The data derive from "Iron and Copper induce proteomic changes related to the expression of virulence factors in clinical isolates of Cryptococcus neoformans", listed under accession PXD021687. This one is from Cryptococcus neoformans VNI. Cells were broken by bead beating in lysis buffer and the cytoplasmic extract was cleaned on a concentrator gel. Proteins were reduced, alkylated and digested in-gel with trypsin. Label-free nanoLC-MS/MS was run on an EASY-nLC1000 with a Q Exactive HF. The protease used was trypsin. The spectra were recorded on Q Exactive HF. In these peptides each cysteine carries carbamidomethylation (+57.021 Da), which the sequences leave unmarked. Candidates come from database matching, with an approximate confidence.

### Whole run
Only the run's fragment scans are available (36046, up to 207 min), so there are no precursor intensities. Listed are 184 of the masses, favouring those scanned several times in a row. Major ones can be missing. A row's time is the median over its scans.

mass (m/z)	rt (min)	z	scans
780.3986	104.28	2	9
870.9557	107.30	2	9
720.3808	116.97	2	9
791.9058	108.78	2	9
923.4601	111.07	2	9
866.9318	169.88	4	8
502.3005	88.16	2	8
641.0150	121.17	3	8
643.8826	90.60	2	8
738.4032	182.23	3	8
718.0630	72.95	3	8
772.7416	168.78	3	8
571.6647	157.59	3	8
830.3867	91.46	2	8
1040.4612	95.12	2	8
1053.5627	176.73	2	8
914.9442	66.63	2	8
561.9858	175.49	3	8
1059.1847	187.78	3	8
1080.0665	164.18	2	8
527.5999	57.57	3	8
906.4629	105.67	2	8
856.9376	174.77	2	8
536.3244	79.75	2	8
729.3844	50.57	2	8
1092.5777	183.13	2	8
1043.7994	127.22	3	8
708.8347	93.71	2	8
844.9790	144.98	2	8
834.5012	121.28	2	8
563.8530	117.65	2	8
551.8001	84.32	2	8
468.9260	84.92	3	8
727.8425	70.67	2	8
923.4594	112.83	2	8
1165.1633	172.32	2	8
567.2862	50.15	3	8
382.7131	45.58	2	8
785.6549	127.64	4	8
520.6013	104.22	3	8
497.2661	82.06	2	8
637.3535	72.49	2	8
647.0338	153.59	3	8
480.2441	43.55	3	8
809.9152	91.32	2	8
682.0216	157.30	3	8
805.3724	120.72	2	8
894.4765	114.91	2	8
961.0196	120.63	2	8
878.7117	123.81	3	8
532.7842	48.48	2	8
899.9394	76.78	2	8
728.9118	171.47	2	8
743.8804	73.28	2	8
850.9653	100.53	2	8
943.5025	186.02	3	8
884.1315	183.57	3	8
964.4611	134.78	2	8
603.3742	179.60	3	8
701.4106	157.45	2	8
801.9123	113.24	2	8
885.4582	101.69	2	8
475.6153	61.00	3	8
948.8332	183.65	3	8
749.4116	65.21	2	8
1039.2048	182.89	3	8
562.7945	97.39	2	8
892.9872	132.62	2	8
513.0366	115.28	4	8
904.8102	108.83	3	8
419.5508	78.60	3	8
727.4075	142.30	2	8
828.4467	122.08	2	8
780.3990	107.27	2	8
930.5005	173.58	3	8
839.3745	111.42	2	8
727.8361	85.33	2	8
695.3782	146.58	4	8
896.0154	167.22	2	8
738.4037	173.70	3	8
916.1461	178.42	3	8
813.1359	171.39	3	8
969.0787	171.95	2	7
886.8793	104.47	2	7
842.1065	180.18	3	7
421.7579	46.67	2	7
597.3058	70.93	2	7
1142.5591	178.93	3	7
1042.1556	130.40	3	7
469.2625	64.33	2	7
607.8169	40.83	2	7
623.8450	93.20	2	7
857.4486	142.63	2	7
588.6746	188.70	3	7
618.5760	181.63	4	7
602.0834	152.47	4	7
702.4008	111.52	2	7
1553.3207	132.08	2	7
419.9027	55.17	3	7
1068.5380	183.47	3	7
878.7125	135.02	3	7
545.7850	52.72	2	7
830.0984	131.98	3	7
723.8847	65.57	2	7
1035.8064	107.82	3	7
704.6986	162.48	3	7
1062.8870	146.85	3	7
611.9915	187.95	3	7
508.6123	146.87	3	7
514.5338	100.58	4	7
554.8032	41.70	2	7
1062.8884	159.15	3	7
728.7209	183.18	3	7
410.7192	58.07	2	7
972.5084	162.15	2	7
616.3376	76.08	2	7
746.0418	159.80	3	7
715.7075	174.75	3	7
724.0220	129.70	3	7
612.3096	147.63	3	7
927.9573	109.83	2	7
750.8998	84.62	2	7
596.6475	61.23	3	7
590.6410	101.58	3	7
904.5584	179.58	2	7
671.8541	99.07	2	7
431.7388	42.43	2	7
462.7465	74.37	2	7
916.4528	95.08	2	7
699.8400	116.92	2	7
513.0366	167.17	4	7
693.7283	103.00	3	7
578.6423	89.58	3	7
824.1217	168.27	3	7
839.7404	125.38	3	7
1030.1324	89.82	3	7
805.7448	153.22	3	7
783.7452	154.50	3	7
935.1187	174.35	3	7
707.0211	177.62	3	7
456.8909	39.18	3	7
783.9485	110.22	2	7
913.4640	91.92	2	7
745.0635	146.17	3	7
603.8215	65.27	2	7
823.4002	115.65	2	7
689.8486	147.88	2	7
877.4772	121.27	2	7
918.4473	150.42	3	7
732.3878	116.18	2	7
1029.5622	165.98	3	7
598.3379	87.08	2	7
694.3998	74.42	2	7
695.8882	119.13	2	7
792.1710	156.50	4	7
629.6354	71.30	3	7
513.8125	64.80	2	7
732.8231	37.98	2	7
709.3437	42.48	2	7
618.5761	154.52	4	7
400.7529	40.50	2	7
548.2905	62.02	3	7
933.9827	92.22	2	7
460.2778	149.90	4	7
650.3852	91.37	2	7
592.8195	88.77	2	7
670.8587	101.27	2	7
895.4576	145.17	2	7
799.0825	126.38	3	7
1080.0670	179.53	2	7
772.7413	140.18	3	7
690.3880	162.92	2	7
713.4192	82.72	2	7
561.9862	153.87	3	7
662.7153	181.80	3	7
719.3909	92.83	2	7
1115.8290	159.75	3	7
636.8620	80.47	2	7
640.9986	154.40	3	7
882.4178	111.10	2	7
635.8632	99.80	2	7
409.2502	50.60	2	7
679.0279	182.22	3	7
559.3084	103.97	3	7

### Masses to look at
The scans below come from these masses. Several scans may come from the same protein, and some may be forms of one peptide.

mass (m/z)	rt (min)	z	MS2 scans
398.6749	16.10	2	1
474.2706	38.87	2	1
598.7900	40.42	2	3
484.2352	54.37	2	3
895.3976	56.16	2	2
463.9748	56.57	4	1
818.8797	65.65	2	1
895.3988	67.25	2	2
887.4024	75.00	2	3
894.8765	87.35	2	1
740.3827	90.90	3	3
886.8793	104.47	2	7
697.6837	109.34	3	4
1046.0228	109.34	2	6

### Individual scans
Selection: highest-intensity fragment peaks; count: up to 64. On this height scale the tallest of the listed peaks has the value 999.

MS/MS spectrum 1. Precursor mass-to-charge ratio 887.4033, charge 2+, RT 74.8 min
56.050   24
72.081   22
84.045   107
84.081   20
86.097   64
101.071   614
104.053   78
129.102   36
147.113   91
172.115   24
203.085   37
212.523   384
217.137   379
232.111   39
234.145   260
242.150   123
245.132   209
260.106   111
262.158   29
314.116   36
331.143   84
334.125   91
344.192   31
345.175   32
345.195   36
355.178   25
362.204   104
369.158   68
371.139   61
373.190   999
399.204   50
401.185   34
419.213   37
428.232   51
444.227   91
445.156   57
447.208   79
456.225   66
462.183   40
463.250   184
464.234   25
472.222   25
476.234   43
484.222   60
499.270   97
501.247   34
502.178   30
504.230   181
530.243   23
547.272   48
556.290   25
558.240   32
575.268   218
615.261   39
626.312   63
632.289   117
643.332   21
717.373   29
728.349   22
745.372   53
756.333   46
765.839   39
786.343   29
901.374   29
Best match: MLQMAGIQDCYTQSK
Confidence in the match: 99%
What each peak is:
immonium Q-NH3	84.045
immonium K-NH3	84.081
immonium L/I	86.097
immonium Q	101.071
immonium M	104.053
y1-H2O	129.102
y1	147.113
int MA	203.085
a2	217.137
int QM-CO	232.111
y2	234.145
int LQ	242.150
b2	245.132
int QM	260.106
int QMA	331.143
y3-H2O	344.192
y3-NH3	345.175
a3	345.195
b3-H2O	355.178
y3	362.204
b3	373.190
int LQMA	444.227
y4	463.250
a4	476.234
b4	504.230
a5	547.272
b5-NH3	558.240
b5	575.268
b6-NH3	615.261
y5	626.312
b6	632.289
a7	717.373
b7-NH3	728.349
b7	745.372
y13-H2O^2+	756.333
y6	786.343
y7	901.374

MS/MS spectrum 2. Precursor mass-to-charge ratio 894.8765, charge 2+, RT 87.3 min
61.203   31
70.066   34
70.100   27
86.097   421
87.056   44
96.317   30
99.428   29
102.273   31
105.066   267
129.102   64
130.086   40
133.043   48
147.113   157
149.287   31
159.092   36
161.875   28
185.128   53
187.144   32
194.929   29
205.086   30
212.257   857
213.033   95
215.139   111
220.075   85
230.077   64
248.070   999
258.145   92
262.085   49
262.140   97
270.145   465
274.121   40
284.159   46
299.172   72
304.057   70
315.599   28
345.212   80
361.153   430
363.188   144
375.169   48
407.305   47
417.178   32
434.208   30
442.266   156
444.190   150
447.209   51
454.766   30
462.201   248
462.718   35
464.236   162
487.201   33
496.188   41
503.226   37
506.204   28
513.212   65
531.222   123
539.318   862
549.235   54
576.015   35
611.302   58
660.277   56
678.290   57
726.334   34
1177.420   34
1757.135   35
Best match: SCLTSFYGM[Oxidation]DFTTDK
Confidence in the match: 99%
What each peak is:
immonium L/I	86.097
y1-H2O	129.102
y1-NH3	130.086
immonium C(cam)	133.043
y1	147.113
int LT-CO	187.144
int LT	215.139
a2	220.075
b2	248.070
y2	262.140
int CL	274.121
b3	361.153
y3	363.188
int CLT	375.169
a4	434.208
b4-H2O	444.190
y4-NH3	447.209
b4	462.201
y4	464.236
b5-H2O	531.222
b5	549.235
y5	611.302
b6-H2O	678.290
y6	726.334
Probable second peptide in the scan: LANM[Oxidation]GITACWIPPPTK/2 at m/z 893.45, with b2 185.128, b3 299.172, y3 345.212, y4 442.266, b5 503.226, y5 539.318

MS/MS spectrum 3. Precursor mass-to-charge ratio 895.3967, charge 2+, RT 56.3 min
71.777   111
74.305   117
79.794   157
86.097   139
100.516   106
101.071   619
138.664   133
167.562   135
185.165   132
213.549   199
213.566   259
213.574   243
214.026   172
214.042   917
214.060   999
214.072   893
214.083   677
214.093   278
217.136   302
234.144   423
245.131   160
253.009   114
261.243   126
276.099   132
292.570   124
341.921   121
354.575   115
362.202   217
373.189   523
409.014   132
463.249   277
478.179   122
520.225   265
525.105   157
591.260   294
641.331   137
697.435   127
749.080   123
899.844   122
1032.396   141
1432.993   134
Relative to scan 1, this peptide measures about 15.99 Da heavier. Recurring here: that scan's b2, b3, y2, y3 and y4. Moved by the same mass: that scan's b4 to 520.225, b5 to 591.260.
Best match: MLQM[Oxidation]AGIQDCYTQSK
Confidence in the match: 99%
What each peak is:
immonium L/I	86.097
immonium Q	101.071
a2	217.136
y2	234.144
b2	245.131
int M[Oxidation]AG	276.099
y3	362.202
b3	373.189
y4	463.249
b4	520.225
b5	591.260

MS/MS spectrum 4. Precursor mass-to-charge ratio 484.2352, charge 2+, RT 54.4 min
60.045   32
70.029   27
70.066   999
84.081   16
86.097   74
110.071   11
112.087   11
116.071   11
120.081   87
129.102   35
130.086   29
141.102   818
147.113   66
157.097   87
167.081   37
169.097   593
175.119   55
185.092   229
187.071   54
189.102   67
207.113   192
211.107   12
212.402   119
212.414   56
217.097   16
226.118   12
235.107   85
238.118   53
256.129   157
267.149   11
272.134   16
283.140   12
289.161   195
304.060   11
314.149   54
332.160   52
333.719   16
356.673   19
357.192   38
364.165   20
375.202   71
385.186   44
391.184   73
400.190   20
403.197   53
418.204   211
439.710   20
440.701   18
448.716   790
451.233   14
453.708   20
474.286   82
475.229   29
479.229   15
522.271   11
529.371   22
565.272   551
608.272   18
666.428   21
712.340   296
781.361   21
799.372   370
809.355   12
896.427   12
Best match: APSFFENR
Confidence in the match: 99%
What each peak is:
immonium S	60.045
immonium P	70.066
immonium R-NH3	112.087
immonium F	120.081
a2	141.102
int PS-CO	157.097
int PS-H2O	167.081
b2	169.097
y1	175.119
int PS	185.092
int SF-CO	207.113
int SF-H2O	217.097
int SF	235.107
b3-H2O	238.118
b3	256.129
y2-NH3	272.134
y4^2+	283.140
y2	289.161
int PSF-H2O	314.149
int PSF	332.160
y5^2+	356.673
a4	375.202
b4-H2O	385.186
y6-H2O^2+	391.184
y6^2+	400.190
b4	403.197
y3	418.204
y7-H2O^2+	439.710
y7^2+	448.716
parent-H2O^2+	475.229
int PSFF	479.229
y4	565.272
int PSFFE	608.272
y5	712.340
y6-H2O	781.361
y6	799.372
y7	896.427

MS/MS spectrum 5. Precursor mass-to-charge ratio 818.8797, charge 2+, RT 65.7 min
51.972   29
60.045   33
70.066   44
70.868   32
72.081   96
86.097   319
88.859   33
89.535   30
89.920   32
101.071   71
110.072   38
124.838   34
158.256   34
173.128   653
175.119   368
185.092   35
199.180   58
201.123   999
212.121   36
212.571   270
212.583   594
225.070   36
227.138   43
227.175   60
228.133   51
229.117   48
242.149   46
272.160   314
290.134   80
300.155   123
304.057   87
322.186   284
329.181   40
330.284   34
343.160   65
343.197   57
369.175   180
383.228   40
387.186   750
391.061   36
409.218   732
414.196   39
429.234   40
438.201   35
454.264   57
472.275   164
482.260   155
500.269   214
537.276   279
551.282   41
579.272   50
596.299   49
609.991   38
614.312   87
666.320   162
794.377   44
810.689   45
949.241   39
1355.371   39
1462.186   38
Best match: SLADLNNDQEQSFR
Confidence in the match: 99%
What each peak is:
a1	60.045
immonium L/I	86.097
immonium Q	101.071
a2	173.128
y1	175.119
b2	201.123
int LN	228.133
int DL	229.117
b3	272.160
int LAD	300.155
y2	322.186
int DLN	343.160
b4-H2O	369.175
b4	387.186
y3	409.218
int ADLN	414.196
a5	472.275
b5-H2O	482.260
b5	500.269
y4	537.276
b6-H2O	596.299
b6	614.312
y5	666.320
y6	794.377

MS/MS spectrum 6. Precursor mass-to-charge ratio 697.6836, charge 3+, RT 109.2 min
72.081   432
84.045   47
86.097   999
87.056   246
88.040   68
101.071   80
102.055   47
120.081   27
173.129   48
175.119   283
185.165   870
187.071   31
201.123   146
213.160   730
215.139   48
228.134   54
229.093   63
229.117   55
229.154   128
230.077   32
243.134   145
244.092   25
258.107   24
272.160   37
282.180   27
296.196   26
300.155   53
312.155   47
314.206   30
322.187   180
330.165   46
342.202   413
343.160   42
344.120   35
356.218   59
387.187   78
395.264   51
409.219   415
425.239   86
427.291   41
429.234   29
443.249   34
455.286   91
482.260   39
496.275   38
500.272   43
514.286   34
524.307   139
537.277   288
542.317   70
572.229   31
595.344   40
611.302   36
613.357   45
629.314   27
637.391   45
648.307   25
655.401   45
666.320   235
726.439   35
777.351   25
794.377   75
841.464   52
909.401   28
Compared with scan 5, the neutral mass is about 454.28 Da heavier. Shared peaks include scan 5's y1, y2, y3, y4, y5 and y6. Shifted by that mass: scan 5's b2 to 655.401 (b6 here), b3 to 726.439 (b7 here), b4 to 841.464 (b8 here).
Best match: VLELSLADLNNDQEQSFR
Confidence in the match: 99%
What each peak is:
immonium V	72.081
immonium E-H2O	84.045
immonium L/I	86.097
immonium N	87.056
immonium D	88.040
immonium Q	101.071
immonium E	102.055
immonium F	120.081
int LS-CO	173.129
y1	175.119
a2	185.165
int AD	187.071
int LS	201.123
b2	213.160
int LE-CO	215.139
int LN	228.134
int NN	229.093
int DL	229.117
int ND	230.077
int LE	243.134
int DQ	244.092
int QE	258.107
int SLA	272.160
int LAD	300.155
int ELS-H2O	312.155
a3	314.206
y2	322.187
int ELS	330.165
b3	342.202
int DLN	343.160
int NND	344.120
int LEL	356.218
int SLAD	387.187
y3	409.219
a4	427.291
int LELS	443.249
b4	455.286
b5-H2O	524.307
y4	537.277
b5	542.317
b6-H2O	637.391
y5-H2O	648.307
b6	655.401
y5	666.320
b7	726.439
y6-NH3	777.351
y6	794.377
b8	841.464
y7	909.401

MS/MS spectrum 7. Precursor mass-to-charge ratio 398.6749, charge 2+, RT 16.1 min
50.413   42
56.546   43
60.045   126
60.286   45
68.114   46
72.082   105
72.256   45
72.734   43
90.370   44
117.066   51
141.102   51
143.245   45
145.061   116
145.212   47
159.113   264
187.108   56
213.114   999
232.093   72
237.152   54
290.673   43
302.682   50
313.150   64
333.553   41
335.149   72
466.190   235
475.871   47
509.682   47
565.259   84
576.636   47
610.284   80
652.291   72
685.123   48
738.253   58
Best match: SGSVMCR
Confidence in the match: 99%
What each peak is:
a1	60.045
immonium V	72.082
a2	117.066
b2	145.061
b3	232.093
b4-H2O	313.150
y2	335.149
y3	466.190
y4	565.259
y5	652.291

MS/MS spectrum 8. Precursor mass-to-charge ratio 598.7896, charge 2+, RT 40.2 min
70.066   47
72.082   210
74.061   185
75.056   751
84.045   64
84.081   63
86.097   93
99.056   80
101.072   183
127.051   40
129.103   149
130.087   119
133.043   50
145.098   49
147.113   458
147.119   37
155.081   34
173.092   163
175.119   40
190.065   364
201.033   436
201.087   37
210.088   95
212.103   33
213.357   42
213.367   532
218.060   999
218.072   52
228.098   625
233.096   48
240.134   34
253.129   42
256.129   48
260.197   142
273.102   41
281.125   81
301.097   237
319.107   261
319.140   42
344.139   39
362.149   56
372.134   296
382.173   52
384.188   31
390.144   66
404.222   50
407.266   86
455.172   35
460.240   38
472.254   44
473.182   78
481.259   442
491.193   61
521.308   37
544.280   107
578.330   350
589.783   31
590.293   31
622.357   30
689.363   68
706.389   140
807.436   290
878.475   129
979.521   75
Best match: GCTATQGNFLK
Confidence in the match: 99%
What each peak is:
immonium T	74.061
immonium Q-NH3	84.045
immonium K-NH3	84.081
immonium L/I	86.097
immonium Q	101.072
y1-H2O	129.103
y1-NH3	130.087
immonium C(cam)	133.043
int TA-CO	145.098
y1	147.113
int TA-H2O	155.081
int TA	173.092
a2	190.065
b2	218.060
y2	260.197
b3-H2O	301.097
b3	319.107
int GNF	319.140
a4	362.149
b4-H2O	372.134
b4	390.144
y7^2+	404.222
y3	407.266
b5-H2O	473.182
y9-H2O^2+	481.259
b5	491.193
y4	521.308
y5	578.330
parent-H2O^2+	589.783
y6-NH3	689.363
y6	706.389
y7	807.436
y8	878.475
y9	979.521

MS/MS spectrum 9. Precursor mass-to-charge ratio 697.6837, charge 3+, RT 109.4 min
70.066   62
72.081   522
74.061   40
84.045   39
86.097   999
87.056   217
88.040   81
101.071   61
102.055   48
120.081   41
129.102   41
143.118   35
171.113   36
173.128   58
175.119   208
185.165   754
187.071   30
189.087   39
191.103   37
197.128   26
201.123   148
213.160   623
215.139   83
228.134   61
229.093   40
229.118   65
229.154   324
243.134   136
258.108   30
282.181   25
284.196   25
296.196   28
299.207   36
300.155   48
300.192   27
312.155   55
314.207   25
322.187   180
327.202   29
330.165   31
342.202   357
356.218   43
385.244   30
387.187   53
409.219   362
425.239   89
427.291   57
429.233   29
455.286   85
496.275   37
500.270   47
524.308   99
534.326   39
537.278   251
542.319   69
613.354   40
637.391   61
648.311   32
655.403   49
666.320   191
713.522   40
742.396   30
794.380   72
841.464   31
Same precursor as scan 6 and at about the same time. Shared peaks include that scan's b6, b8, y1, y2, y3, y4, y5 and y6.
Best match: VLELSLADLNNDQEQSFR
Confidence in the match: 99%
What each peak is:
immonium V	72.081
immonium E-H2O	84.045
immonium L/I	86.097
immonium N	87.056
immonium D	88.040
immonium Q	101.071
immonium E	102.055
immonium F	120.081
int LS-CO	173.128
y1	175.119
a2	185.165
int AD	187.071
int LS	201.123
b2	213.160
int LE-CO	215.139
int LN	228.134
int NN	229.093
int DL	229.118
int LE	243.134
int QE	258.108
int LAD	300.155
int ELS-H2O	312.155
a3	314.207
y2	322.187
int ELS	330.165
b3	342.202
int LEL	356.218
int LSLA	385.244
int SLAD	387.187
y3	409.219
a4	427.291
b4	455.286
b5-H2O	524.308
y4	537.278
b5	542.319
b6-H2O	637.391
y5-H2O	648.311
b6	655.403
y5	666.320
y6	794.380
b8	841.464

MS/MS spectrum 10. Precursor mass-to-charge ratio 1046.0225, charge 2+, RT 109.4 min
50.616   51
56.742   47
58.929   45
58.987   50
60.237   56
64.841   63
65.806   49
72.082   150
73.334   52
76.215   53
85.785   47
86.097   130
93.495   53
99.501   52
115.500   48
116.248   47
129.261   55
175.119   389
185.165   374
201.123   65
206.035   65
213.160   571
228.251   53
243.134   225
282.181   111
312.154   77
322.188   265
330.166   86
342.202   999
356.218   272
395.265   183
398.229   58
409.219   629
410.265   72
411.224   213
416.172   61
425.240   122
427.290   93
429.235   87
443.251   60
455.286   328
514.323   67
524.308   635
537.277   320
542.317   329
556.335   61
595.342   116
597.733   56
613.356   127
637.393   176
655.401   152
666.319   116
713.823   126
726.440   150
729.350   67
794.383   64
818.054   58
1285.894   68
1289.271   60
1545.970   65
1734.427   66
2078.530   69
The same neutral mass as scan 9, at another charge and at about the same time. Recurring here: scan 9's b5, b6, y1, y2, y3, y4, y5 and y6.
Best match: VLELSLADLNNDQEQSFR
Confidence in the match: 99%
What each peak is:
immonium V	72.082
immonium L/I	86.097
y1	175.119
a2	185.165
int LS	201.123
b2	213.160
int LE	243.134
int ELS-H2O	312.154
y2	322.188
int ELS	330.166
b3	342.202
int LEL	356.218
y3	409.219
a4	427.290
int LELS	443.251
b4	455.286
a5	514.323
b5-H2O	524.308
y4	537.277
b5	542.317
b6-H2O	637.393
b6	655.401
y5	666.319
b7	726.440
y6	794.383

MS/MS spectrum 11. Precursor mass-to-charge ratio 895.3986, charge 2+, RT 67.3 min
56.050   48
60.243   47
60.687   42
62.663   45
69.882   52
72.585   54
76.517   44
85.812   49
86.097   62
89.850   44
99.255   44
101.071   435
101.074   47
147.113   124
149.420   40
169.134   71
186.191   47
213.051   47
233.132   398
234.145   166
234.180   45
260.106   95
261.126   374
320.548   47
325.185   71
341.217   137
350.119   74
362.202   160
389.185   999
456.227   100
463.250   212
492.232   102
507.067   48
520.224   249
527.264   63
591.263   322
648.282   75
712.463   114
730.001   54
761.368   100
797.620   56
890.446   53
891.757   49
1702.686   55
Same precursor as scan 3, but 11 min later. A modification may sit on another residue here, which would move the fragments between the two sites. Shared peaks include that scan's b4, b5, y2, y3 and y4.
Best match: M[Oxidation]LQMAGIQDCYTQSK
Confidence in the match: 99%
What each peak is:
immonium L/I	86.097
immonium Q	101.071
y1	147.113
a2	233.132
y2	234.145
int QM	260.106
b2	261.126
b3-CH4SO	325.185
y3	362.202
b3	389.185
b4-CH4SO	456.227
y4	463.250
a4	492.232
b4	520.224
b5-CH4SO	527.264
b5	591.263
b6	648.282
b7	761.368

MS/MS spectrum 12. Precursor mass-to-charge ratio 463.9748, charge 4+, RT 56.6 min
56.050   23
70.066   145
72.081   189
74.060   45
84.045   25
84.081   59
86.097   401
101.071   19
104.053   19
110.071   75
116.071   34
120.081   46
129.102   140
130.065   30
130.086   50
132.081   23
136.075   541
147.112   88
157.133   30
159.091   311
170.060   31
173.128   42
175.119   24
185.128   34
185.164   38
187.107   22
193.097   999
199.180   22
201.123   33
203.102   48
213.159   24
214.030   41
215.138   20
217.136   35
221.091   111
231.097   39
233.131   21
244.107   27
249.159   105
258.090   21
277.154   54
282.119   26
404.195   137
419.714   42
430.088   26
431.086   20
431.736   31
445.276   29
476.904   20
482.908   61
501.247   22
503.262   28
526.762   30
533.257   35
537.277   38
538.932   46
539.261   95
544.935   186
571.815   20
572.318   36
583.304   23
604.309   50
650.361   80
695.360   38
Best match: GYWGSHIAE[Methyl]PHTVPCK
Confidence in the match: 85%
What each peak is:
immonium P	70.066
immonium V	72.081
y1^2+	74.060
immonium K-NH3	84.081
immonium L/I	86.097
immonium H	110.071
y1-H2O	129.102
y1-NH3	130.086
immonium Y	136.075
y1	147.112
int IA-CO	157.133
immonium W	159.091
int TV-CO	173.128
int IA	185.128
a2	193.097
int TV	201.123
b2	221.091
int WG	244.107
int PC	258.090
int GSH	282.119
y3	404.195
y7^2+	419.714
y13^3+	482.908
y4	503.262
y9^2+	526.762
y14^3+	544.935
y10^2+	583.304
y5	604.309

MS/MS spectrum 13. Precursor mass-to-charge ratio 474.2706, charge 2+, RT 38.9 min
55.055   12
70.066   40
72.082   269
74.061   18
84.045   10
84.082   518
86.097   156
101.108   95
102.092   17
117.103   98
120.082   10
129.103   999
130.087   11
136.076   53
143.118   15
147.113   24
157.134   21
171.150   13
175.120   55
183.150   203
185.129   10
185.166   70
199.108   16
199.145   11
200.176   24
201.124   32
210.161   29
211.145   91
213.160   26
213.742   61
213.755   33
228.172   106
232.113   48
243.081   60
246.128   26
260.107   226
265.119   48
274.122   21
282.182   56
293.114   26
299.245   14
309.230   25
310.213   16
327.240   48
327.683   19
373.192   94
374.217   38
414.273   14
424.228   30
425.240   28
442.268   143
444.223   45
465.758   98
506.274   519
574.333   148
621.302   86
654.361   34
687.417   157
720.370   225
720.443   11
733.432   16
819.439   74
Best match: KVVDPFSR
Confidence in the match: 99%
What each peak is:
immonium P	70.066
immonium V	72.082
immonium K-NH3	84.082
a1	101.108
immonium F	120.082
y1	175.120
a2	200.176
b2-H2O	210.161
b2-NH3	211.145
b2	228.172
a3	299.245
b3-H2O	309.230
b3-NH3	310.213
b3	327.240
a4	414.273
b4-NH3	425.240
b4	442.268
parent-NH3^2+	465.758
y4	506.274
y5	621.302
y6	720.370
y7	819.439
Probable second peptide in the scan: VCLVTGAAR/2 at m/z 473.76, with b2 260.107, b3 373.192, y4 374.217, y6 574.333, y7 687.417

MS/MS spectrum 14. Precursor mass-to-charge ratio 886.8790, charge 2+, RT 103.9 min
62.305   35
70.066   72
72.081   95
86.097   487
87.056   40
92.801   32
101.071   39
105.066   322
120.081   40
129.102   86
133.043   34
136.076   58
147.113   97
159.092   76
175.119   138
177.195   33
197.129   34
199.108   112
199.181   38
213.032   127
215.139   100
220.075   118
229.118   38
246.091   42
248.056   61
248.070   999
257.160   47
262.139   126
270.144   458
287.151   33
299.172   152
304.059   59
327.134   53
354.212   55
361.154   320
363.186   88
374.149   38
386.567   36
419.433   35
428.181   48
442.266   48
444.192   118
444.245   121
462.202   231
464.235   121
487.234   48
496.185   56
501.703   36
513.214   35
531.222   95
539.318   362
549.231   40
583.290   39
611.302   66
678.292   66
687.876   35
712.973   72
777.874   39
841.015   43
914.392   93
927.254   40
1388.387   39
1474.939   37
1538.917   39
Compared with scan 2, the neutral mass is about 15.99 Da lighter. The peaks in common include that scan's b3, b4, b5, y1, y2, y3, y4 and y5.
Best match: SCLTSFYGMDFTTDK
Confidence in the match: 99%
What each peak is:
immonium L/I	86.097
immonium F	120.081
y1-H2O	129.102
immonium C(cam)	133.043
immonium Y	136.076
y1	147.113
int LT-H2O	197.129
int LT	215.139
a2	220.075
b2	248.070
y2	262.139
b3	361.154
y3	363.186
b4-H2O	444.192
b4	462.202
y4	464.235
b5-H2O	531.222
b5	549.231
y5	611.302
b6-H2O	678.292
y8	914.392
Probable second peptide in the scan: LANMGITACWIPPPTK/2 at m/z 885.46, with b3 299.172, y4 442.266, b5 487.234, y5 539.318

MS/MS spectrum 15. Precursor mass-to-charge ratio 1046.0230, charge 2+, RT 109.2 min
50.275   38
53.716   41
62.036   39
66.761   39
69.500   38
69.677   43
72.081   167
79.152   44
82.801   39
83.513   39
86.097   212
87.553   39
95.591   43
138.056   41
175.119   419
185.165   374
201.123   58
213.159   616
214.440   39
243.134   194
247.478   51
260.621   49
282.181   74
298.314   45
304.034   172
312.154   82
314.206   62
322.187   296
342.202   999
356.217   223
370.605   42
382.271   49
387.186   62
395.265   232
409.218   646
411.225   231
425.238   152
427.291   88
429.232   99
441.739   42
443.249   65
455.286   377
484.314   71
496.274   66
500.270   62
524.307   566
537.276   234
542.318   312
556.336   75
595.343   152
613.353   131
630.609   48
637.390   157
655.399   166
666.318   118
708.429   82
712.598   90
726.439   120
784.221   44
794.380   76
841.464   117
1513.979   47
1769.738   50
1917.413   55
Same precursor as scan 10 and at about the same time. Recurring here: that scan's b6, b7, y1, y2, y3, y4, y5 and y6.
Best match: VLELSLADLNNDQEQSFR
Confidence in the match: 99%
What each peak is:
immonium V	72.081
immonium L/I	86.097
y1	175.119
a2	185.165
int LS	201.123
b2	213.159
int LE	243.134
a3	314.206
y2	322.187
b3	342.202
int LEL	356.217
int SLAD	387.186
y3	409.218
a4	427.291
int LELS	443.249
b4	455.286
b5-H2O	524.307
y4	537.276
b5	542.318
b6-H2O	637.390
b6	655.399
y5	666.318
b7-H2O	708.429
b7	726.439
y6	794.380
b8	841.464

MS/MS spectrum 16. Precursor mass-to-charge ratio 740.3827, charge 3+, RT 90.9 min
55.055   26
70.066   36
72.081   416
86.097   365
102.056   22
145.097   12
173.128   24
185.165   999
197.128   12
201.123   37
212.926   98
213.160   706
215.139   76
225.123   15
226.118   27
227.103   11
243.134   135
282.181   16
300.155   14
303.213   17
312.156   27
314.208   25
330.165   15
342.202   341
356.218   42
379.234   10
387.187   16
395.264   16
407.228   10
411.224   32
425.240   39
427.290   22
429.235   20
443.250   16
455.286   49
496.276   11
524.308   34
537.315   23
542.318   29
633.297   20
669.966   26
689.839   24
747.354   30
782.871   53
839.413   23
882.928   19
Relative to scan 15, the neutral mass is about 128.09 Da heavier. Recurring here: scan 15's b2, b3, b4 and b5. Shifted by that mass: that scan's y1 to 303.213 (y2 here), y3 to 537.315 (y4 here).
Best match: VLELSLADLNNDQEQSFRK
Confidence in the match: 99%
What each peak is:
immonium V	72.081
immonium L/I	86.097
immonium E	102.056
int LS-CO	173.128
a2	185.165
int LS	201.123
b2	213.160
int LE-CO	215.139
int LE-H2O	225.123
int LE	243.134
int LAD	300.155
y2	303.213
int ELS-H2O	312.156
a3	314.208
int ELS	330.165
b3	342.202
int LEL	356.218
int SLAD	387.187
a4	427.290
int LELS	443.250
b4	455.286
b5-H2O	524.308
y4	537.315
b5	542.318
y10^2+	633.297
y11^2+	689.839
y12^2+	747.354
y13^2+	782.871
y14^2+	839.413
y15^2+	882.928

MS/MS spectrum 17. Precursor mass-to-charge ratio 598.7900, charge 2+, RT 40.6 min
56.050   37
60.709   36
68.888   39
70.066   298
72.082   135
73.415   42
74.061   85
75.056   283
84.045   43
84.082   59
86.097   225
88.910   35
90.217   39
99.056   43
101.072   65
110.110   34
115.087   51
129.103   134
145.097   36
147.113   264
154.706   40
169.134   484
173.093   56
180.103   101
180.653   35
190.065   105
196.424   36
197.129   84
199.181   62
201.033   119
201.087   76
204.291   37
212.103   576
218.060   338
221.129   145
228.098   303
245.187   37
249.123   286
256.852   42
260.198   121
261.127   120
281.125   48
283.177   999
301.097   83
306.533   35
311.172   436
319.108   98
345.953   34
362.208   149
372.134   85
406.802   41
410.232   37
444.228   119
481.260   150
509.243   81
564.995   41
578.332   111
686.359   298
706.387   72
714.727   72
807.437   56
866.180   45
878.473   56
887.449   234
The same precursor as scan 8 and at about the same time. Recurring here: scan 8's b2, b3, y1, y2, y5, y6, y7 and y8.
Best match: GCTATQGNFLK
Confidence in the match: 99%
What each peak is:
immonium T	74.061
immonium Q-NH3	84.045
immonium K-NH3	84.082
immonium L/I	86.097
immonium Q	101.072
y1-H2O	129.103
y1	147.113
a2	190.065
b2	218.060
y2	260.198
b3-H2O	301.097
b3	319.108
b4-H2O	372.134
y9-H2O^2+	481.260
y5	578.332
y6	706.387
y7	807.437
y8	878.473

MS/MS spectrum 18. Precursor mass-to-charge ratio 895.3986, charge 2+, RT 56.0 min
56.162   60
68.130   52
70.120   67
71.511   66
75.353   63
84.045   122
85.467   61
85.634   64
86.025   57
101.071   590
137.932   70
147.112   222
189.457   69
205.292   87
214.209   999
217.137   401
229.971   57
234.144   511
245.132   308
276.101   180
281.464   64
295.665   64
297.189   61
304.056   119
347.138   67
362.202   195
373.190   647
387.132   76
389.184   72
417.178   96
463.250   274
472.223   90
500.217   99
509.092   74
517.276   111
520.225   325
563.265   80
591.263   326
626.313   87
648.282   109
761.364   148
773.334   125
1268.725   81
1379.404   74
The same precursor as scan 11, but 11 min earlier. A modification may sit on another residue here, which would move the fragments between the two sites. The peaks in common include that scan's b4, b5, b6, b7, y1, y2, y3 and y4.
Best match: MLQM[Oxidation]AGIQDCYTQSK
Confidence in the match: 99%
What each peak is:
immonium Q-NH3	84.045
immonium Q	101.071
y1	147.112
a2	217.137
y2	234.144
b2	245.132
int QM[Oxidation]	276.101
int QM[Oxidation]A	347.138
y3	362.202
b3	373.190
int LQM[Oxidation]	389.184
y4	463.250
b4	520.225
a5	563.265
b5	591.263
y5	626.313
b6	648.282
b7	761.364
y13^2+	773.334

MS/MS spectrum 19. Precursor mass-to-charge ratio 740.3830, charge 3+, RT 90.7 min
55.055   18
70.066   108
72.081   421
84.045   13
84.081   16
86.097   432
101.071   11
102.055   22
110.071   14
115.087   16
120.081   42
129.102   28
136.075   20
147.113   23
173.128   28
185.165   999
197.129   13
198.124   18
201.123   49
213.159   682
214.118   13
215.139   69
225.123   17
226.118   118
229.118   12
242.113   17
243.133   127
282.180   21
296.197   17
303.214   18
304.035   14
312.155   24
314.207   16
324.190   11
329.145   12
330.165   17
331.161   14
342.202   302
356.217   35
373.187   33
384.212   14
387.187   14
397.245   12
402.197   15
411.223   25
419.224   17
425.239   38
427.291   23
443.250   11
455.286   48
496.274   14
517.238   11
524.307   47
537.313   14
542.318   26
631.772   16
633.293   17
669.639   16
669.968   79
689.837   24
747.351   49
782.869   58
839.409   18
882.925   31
Same precursor as scan 16 and at about the same time. The peaks in common include scan 16's y2, y4, y10^2+, y11^2+, y12^2+, y13^2+, y14^2+ and y15^2+.
Best match: VLELSLADLNNDQEQSFRK
Confidence in the match: 99%
What each peak is:
immonium V	72.081
immonium E-H2O	84.045
immonium K-NH3	84.081
immonium L/I	86.097
immonium Q	101.071
immonium E	102.055
immonium F	120.081
y1-H2O	129.102
y1	147.113
int LS-CO	173.128
a2	185.165
int LS	201.123
b2	213.159
int LE-CO	215.139
int LE-H2O	225.123
int DL	229.118
int LE	243.133
y2	303.214
int ELS-H2O	312.155
a3	314.207
b3-H2O	324.190
int ELS	330.165
b3	342.202
int LEL	356.217
int SLAD	387.187
a4	427.291
int LELS	443.250
b4	455.286
b5-H2O	524.307
y4	537.313
b5	542.318
y10^2+	633.293
y11^2+	689.837
y12^2+	747.351
y13^2+	782.869
y14^2+	839.409
y15^2+	882.925

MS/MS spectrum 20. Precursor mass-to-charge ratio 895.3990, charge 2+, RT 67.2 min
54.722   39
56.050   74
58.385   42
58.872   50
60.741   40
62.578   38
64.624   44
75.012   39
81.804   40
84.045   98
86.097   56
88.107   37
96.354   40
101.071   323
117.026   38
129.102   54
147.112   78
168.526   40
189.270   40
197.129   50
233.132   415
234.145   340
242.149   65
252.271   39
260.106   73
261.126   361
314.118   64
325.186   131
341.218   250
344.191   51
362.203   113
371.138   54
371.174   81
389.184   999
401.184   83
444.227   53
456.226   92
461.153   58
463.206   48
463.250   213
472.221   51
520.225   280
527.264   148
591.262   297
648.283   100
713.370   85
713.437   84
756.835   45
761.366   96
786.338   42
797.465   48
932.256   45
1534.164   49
Same precursor as scan 11 and at about the same time. The peaks in common include scan 11's b4, b5, b6, b7, y1, y2, y3 and y4.
Best match: M[Oxidation]LQMAGIQDCYTQSK
Confidence in the match: 99%
What each peak is:
immonium Q-NH3	84.045
immonium L/I	86.097
immonium Q	101.071
y1-H2O	129.102
y1	147.112
b2-CH4SO	197.129
a2	233.132
y2	234.145
int LQ	242.149
int QM	260.106
b2	261.126
b3-CH4SO	325.186
y3-H2O	344.191
y3	362.203
b3-H2O	371.174
b3	389.184
int LQMA	444.227
b4-CH4SO	456.226
y4	463.250
b4	520.225
b5-CH4SO	527.264
b5	591.262
b6	648.283
b7	761.366
y6	786.338

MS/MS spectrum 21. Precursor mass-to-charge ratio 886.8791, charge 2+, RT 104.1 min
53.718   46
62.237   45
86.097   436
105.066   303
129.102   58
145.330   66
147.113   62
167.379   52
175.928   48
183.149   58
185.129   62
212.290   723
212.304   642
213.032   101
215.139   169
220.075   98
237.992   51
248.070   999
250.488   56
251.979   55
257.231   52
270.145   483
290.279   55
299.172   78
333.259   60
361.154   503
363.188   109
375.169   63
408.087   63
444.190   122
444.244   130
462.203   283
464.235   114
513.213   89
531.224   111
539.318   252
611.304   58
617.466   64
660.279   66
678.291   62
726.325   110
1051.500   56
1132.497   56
The same precursor as scan 14 and at about the same time. Shared peaks include that scan's b2, b3, b4, y1, y3, y4 and y5.
Best match: SCLTSFYGMDFTTDK
Confidence in the match: 99%
What each peak is:
immonium L/I	86.097
y1-H2O	129.102
y1	147.113
int LT	215.139
a2	220.075
b2	248.070
b3	361.154
y3	363.188
int CLT	375.169
b4-H2O	444.190
b4	462.203
y4	464.235
b5-H2O	531.224
y5	611.304
b6-H2O	678.291
y6	726.325

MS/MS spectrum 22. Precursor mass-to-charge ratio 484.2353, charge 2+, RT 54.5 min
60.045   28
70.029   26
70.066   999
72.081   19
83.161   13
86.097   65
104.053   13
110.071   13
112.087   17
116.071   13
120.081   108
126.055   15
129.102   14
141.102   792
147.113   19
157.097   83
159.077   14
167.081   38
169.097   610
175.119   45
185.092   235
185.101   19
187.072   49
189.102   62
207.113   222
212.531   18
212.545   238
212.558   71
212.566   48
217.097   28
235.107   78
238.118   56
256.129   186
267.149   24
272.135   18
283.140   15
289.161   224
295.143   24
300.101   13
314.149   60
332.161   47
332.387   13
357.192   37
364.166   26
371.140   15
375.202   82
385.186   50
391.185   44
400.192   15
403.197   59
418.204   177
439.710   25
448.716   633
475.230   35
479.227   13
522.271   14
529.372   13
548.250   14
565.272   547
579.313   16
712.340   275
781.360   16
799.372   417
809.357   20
The same precursor as scan 4 and at about the same time. Recurring here: that scan's y2, y3, y4, y4^2+, y5, y6, y6^2+ and y7^2+.
Best match: APSFFENR
Confidence in the match: 99%
What each peak is:
immonium S	60.045
immonium P	70.066
immonium R-NH3	112.087
immonium F	120.081
a2	141.102
int PS-CO	157.097
int PS-H2O	167.081
b2	169.097
y1	175.119
int PS	185.092
int SF-CO	207.113
int SF-H2O	217.097
int SF	235.107
b3-H2O	238.118
b3	256.129
int FF-CO	267.149
y2-NH3	272.135
y4^2+	283.140
y2	289.161
int FF	295.143
int PSF-H2O	314.149
int PSF	332.161
a4	375.202
b4-H2O	385.186
y6-H2O^2+	391.185
y6^2+	400.192
b4	403.197
y3	418.204
y7-H2O^2+	439.710
y7^2+	448.716
parent-H2O^2+	475.230
int PSFF	479.227
y4-NH3	548.250
y4	565.272
y5	712.340
y6-H2O	781.360
y6	799.372

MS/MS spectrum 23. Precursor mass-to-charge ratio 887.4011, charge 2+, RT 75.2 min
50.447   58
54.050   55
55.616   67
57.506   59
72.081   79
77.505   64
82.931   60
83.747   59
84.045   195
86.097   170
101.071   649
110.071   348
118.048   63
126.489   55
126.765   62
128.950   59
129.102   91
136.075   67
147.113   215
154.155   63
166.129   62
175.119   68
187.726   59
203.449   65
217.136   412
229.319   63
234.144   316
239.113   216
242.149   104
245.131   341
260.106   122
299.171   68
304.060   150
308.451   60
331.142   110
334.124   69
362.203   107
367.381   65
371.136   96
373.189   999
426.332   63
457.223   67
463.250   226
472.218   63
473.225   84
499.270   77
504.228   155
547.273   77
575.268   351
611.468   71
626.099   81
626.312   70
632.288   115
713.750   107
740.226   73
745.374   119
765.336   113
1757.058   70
Same precursor as scan 1 and at about the same time. The peaks in common include that scan's b5, b6, b7, y1, y2, y3, y4 and y5.
Best match: MLQMAGIQDCYTQSK
Confidence in the match: 99%
What each peak is:
immonium Q-NH3	84.045
immonium L/I	86.097
immonium Q	101.071
y1-H2O	129.102
immonium Y	136.075
y1	147.113
a2	217.136
y2	234.144
int LQ	242.149
b2	245.131
int QM	260.106
int GIQ	299.171
int QMA	331.142
y3	362.203
b3	373.189
y4	463.250
b4	504.228
a5	547.273
b5	575.268
y5	626.312
b6	632.288
b7	745.374
y13^2+	765.336

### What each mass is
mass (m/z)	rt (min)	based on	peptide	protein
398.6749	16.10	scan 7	SGSVMCR	Small ribosomal subunit protein uS5 (J9VW40)
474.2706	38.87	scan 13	KVVDPFSR	RPS1
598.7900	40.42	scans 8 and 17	GCTATQGNFLK	Small ribosomal subunit protein uS5 (J9VW40)
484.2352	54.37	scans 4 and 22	APSFFENR	RPS1
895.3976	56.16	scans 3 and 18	MLQM[Oxidation]AGIQDCYTQSK	Small ribosomal subunit protein uS5 (J9VW40)
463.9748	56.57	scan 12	GYWGSHIAE[Methyl]PHTVPCK	Small ribosomal subunit protein uS5 (J9VW40)
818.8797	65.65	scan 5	SLADLNNDQEQSFR	RPS1
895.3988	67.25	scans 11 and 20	M[Oxidation]LQMAGIQDCYTQSK	Small ribosomal subunit protein uS5 (J9VW40)
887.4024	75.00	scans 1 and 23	MLQMAGIQDCYTQSK	Small ribosomal subunit protein uS5 (J9VW40)
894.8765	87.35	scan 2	SCLTSFYGM[Oxidation]DFTTDK	RPS1
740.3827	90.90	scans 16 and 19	VLELSLADLNNDQEQSFRK	RPS1
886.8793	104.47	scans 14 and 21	SCLTSFYGMDFTTDK	RPS1
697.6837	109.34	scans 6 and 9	VLELSLADLNNDQEQSFR	RPS1
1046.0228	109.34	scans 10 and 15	VLELSLADLNNDQEQSFR	RPS1

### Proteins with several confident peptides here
- Scans 1, 3, 7, 8, 11, 12, 17, 18, 20 and 23: 4 peptides of Small ribosomal subunit protein uS5 (CNAG_06605, J9VW40). These scans cover residues 141-156, 161-167 and 186-211 of its 256 residues.
- Scans 2, 4, 5, 6, 9, 10, 13, 14, 15, 16, 19, 21 and 22: 6 peptides of Small ribosomal subunit protein eS1 (RPS1, J9VLP5). These scans cover residues 19-26, 34-41, 65-83 and 95-109 of its 259 residues.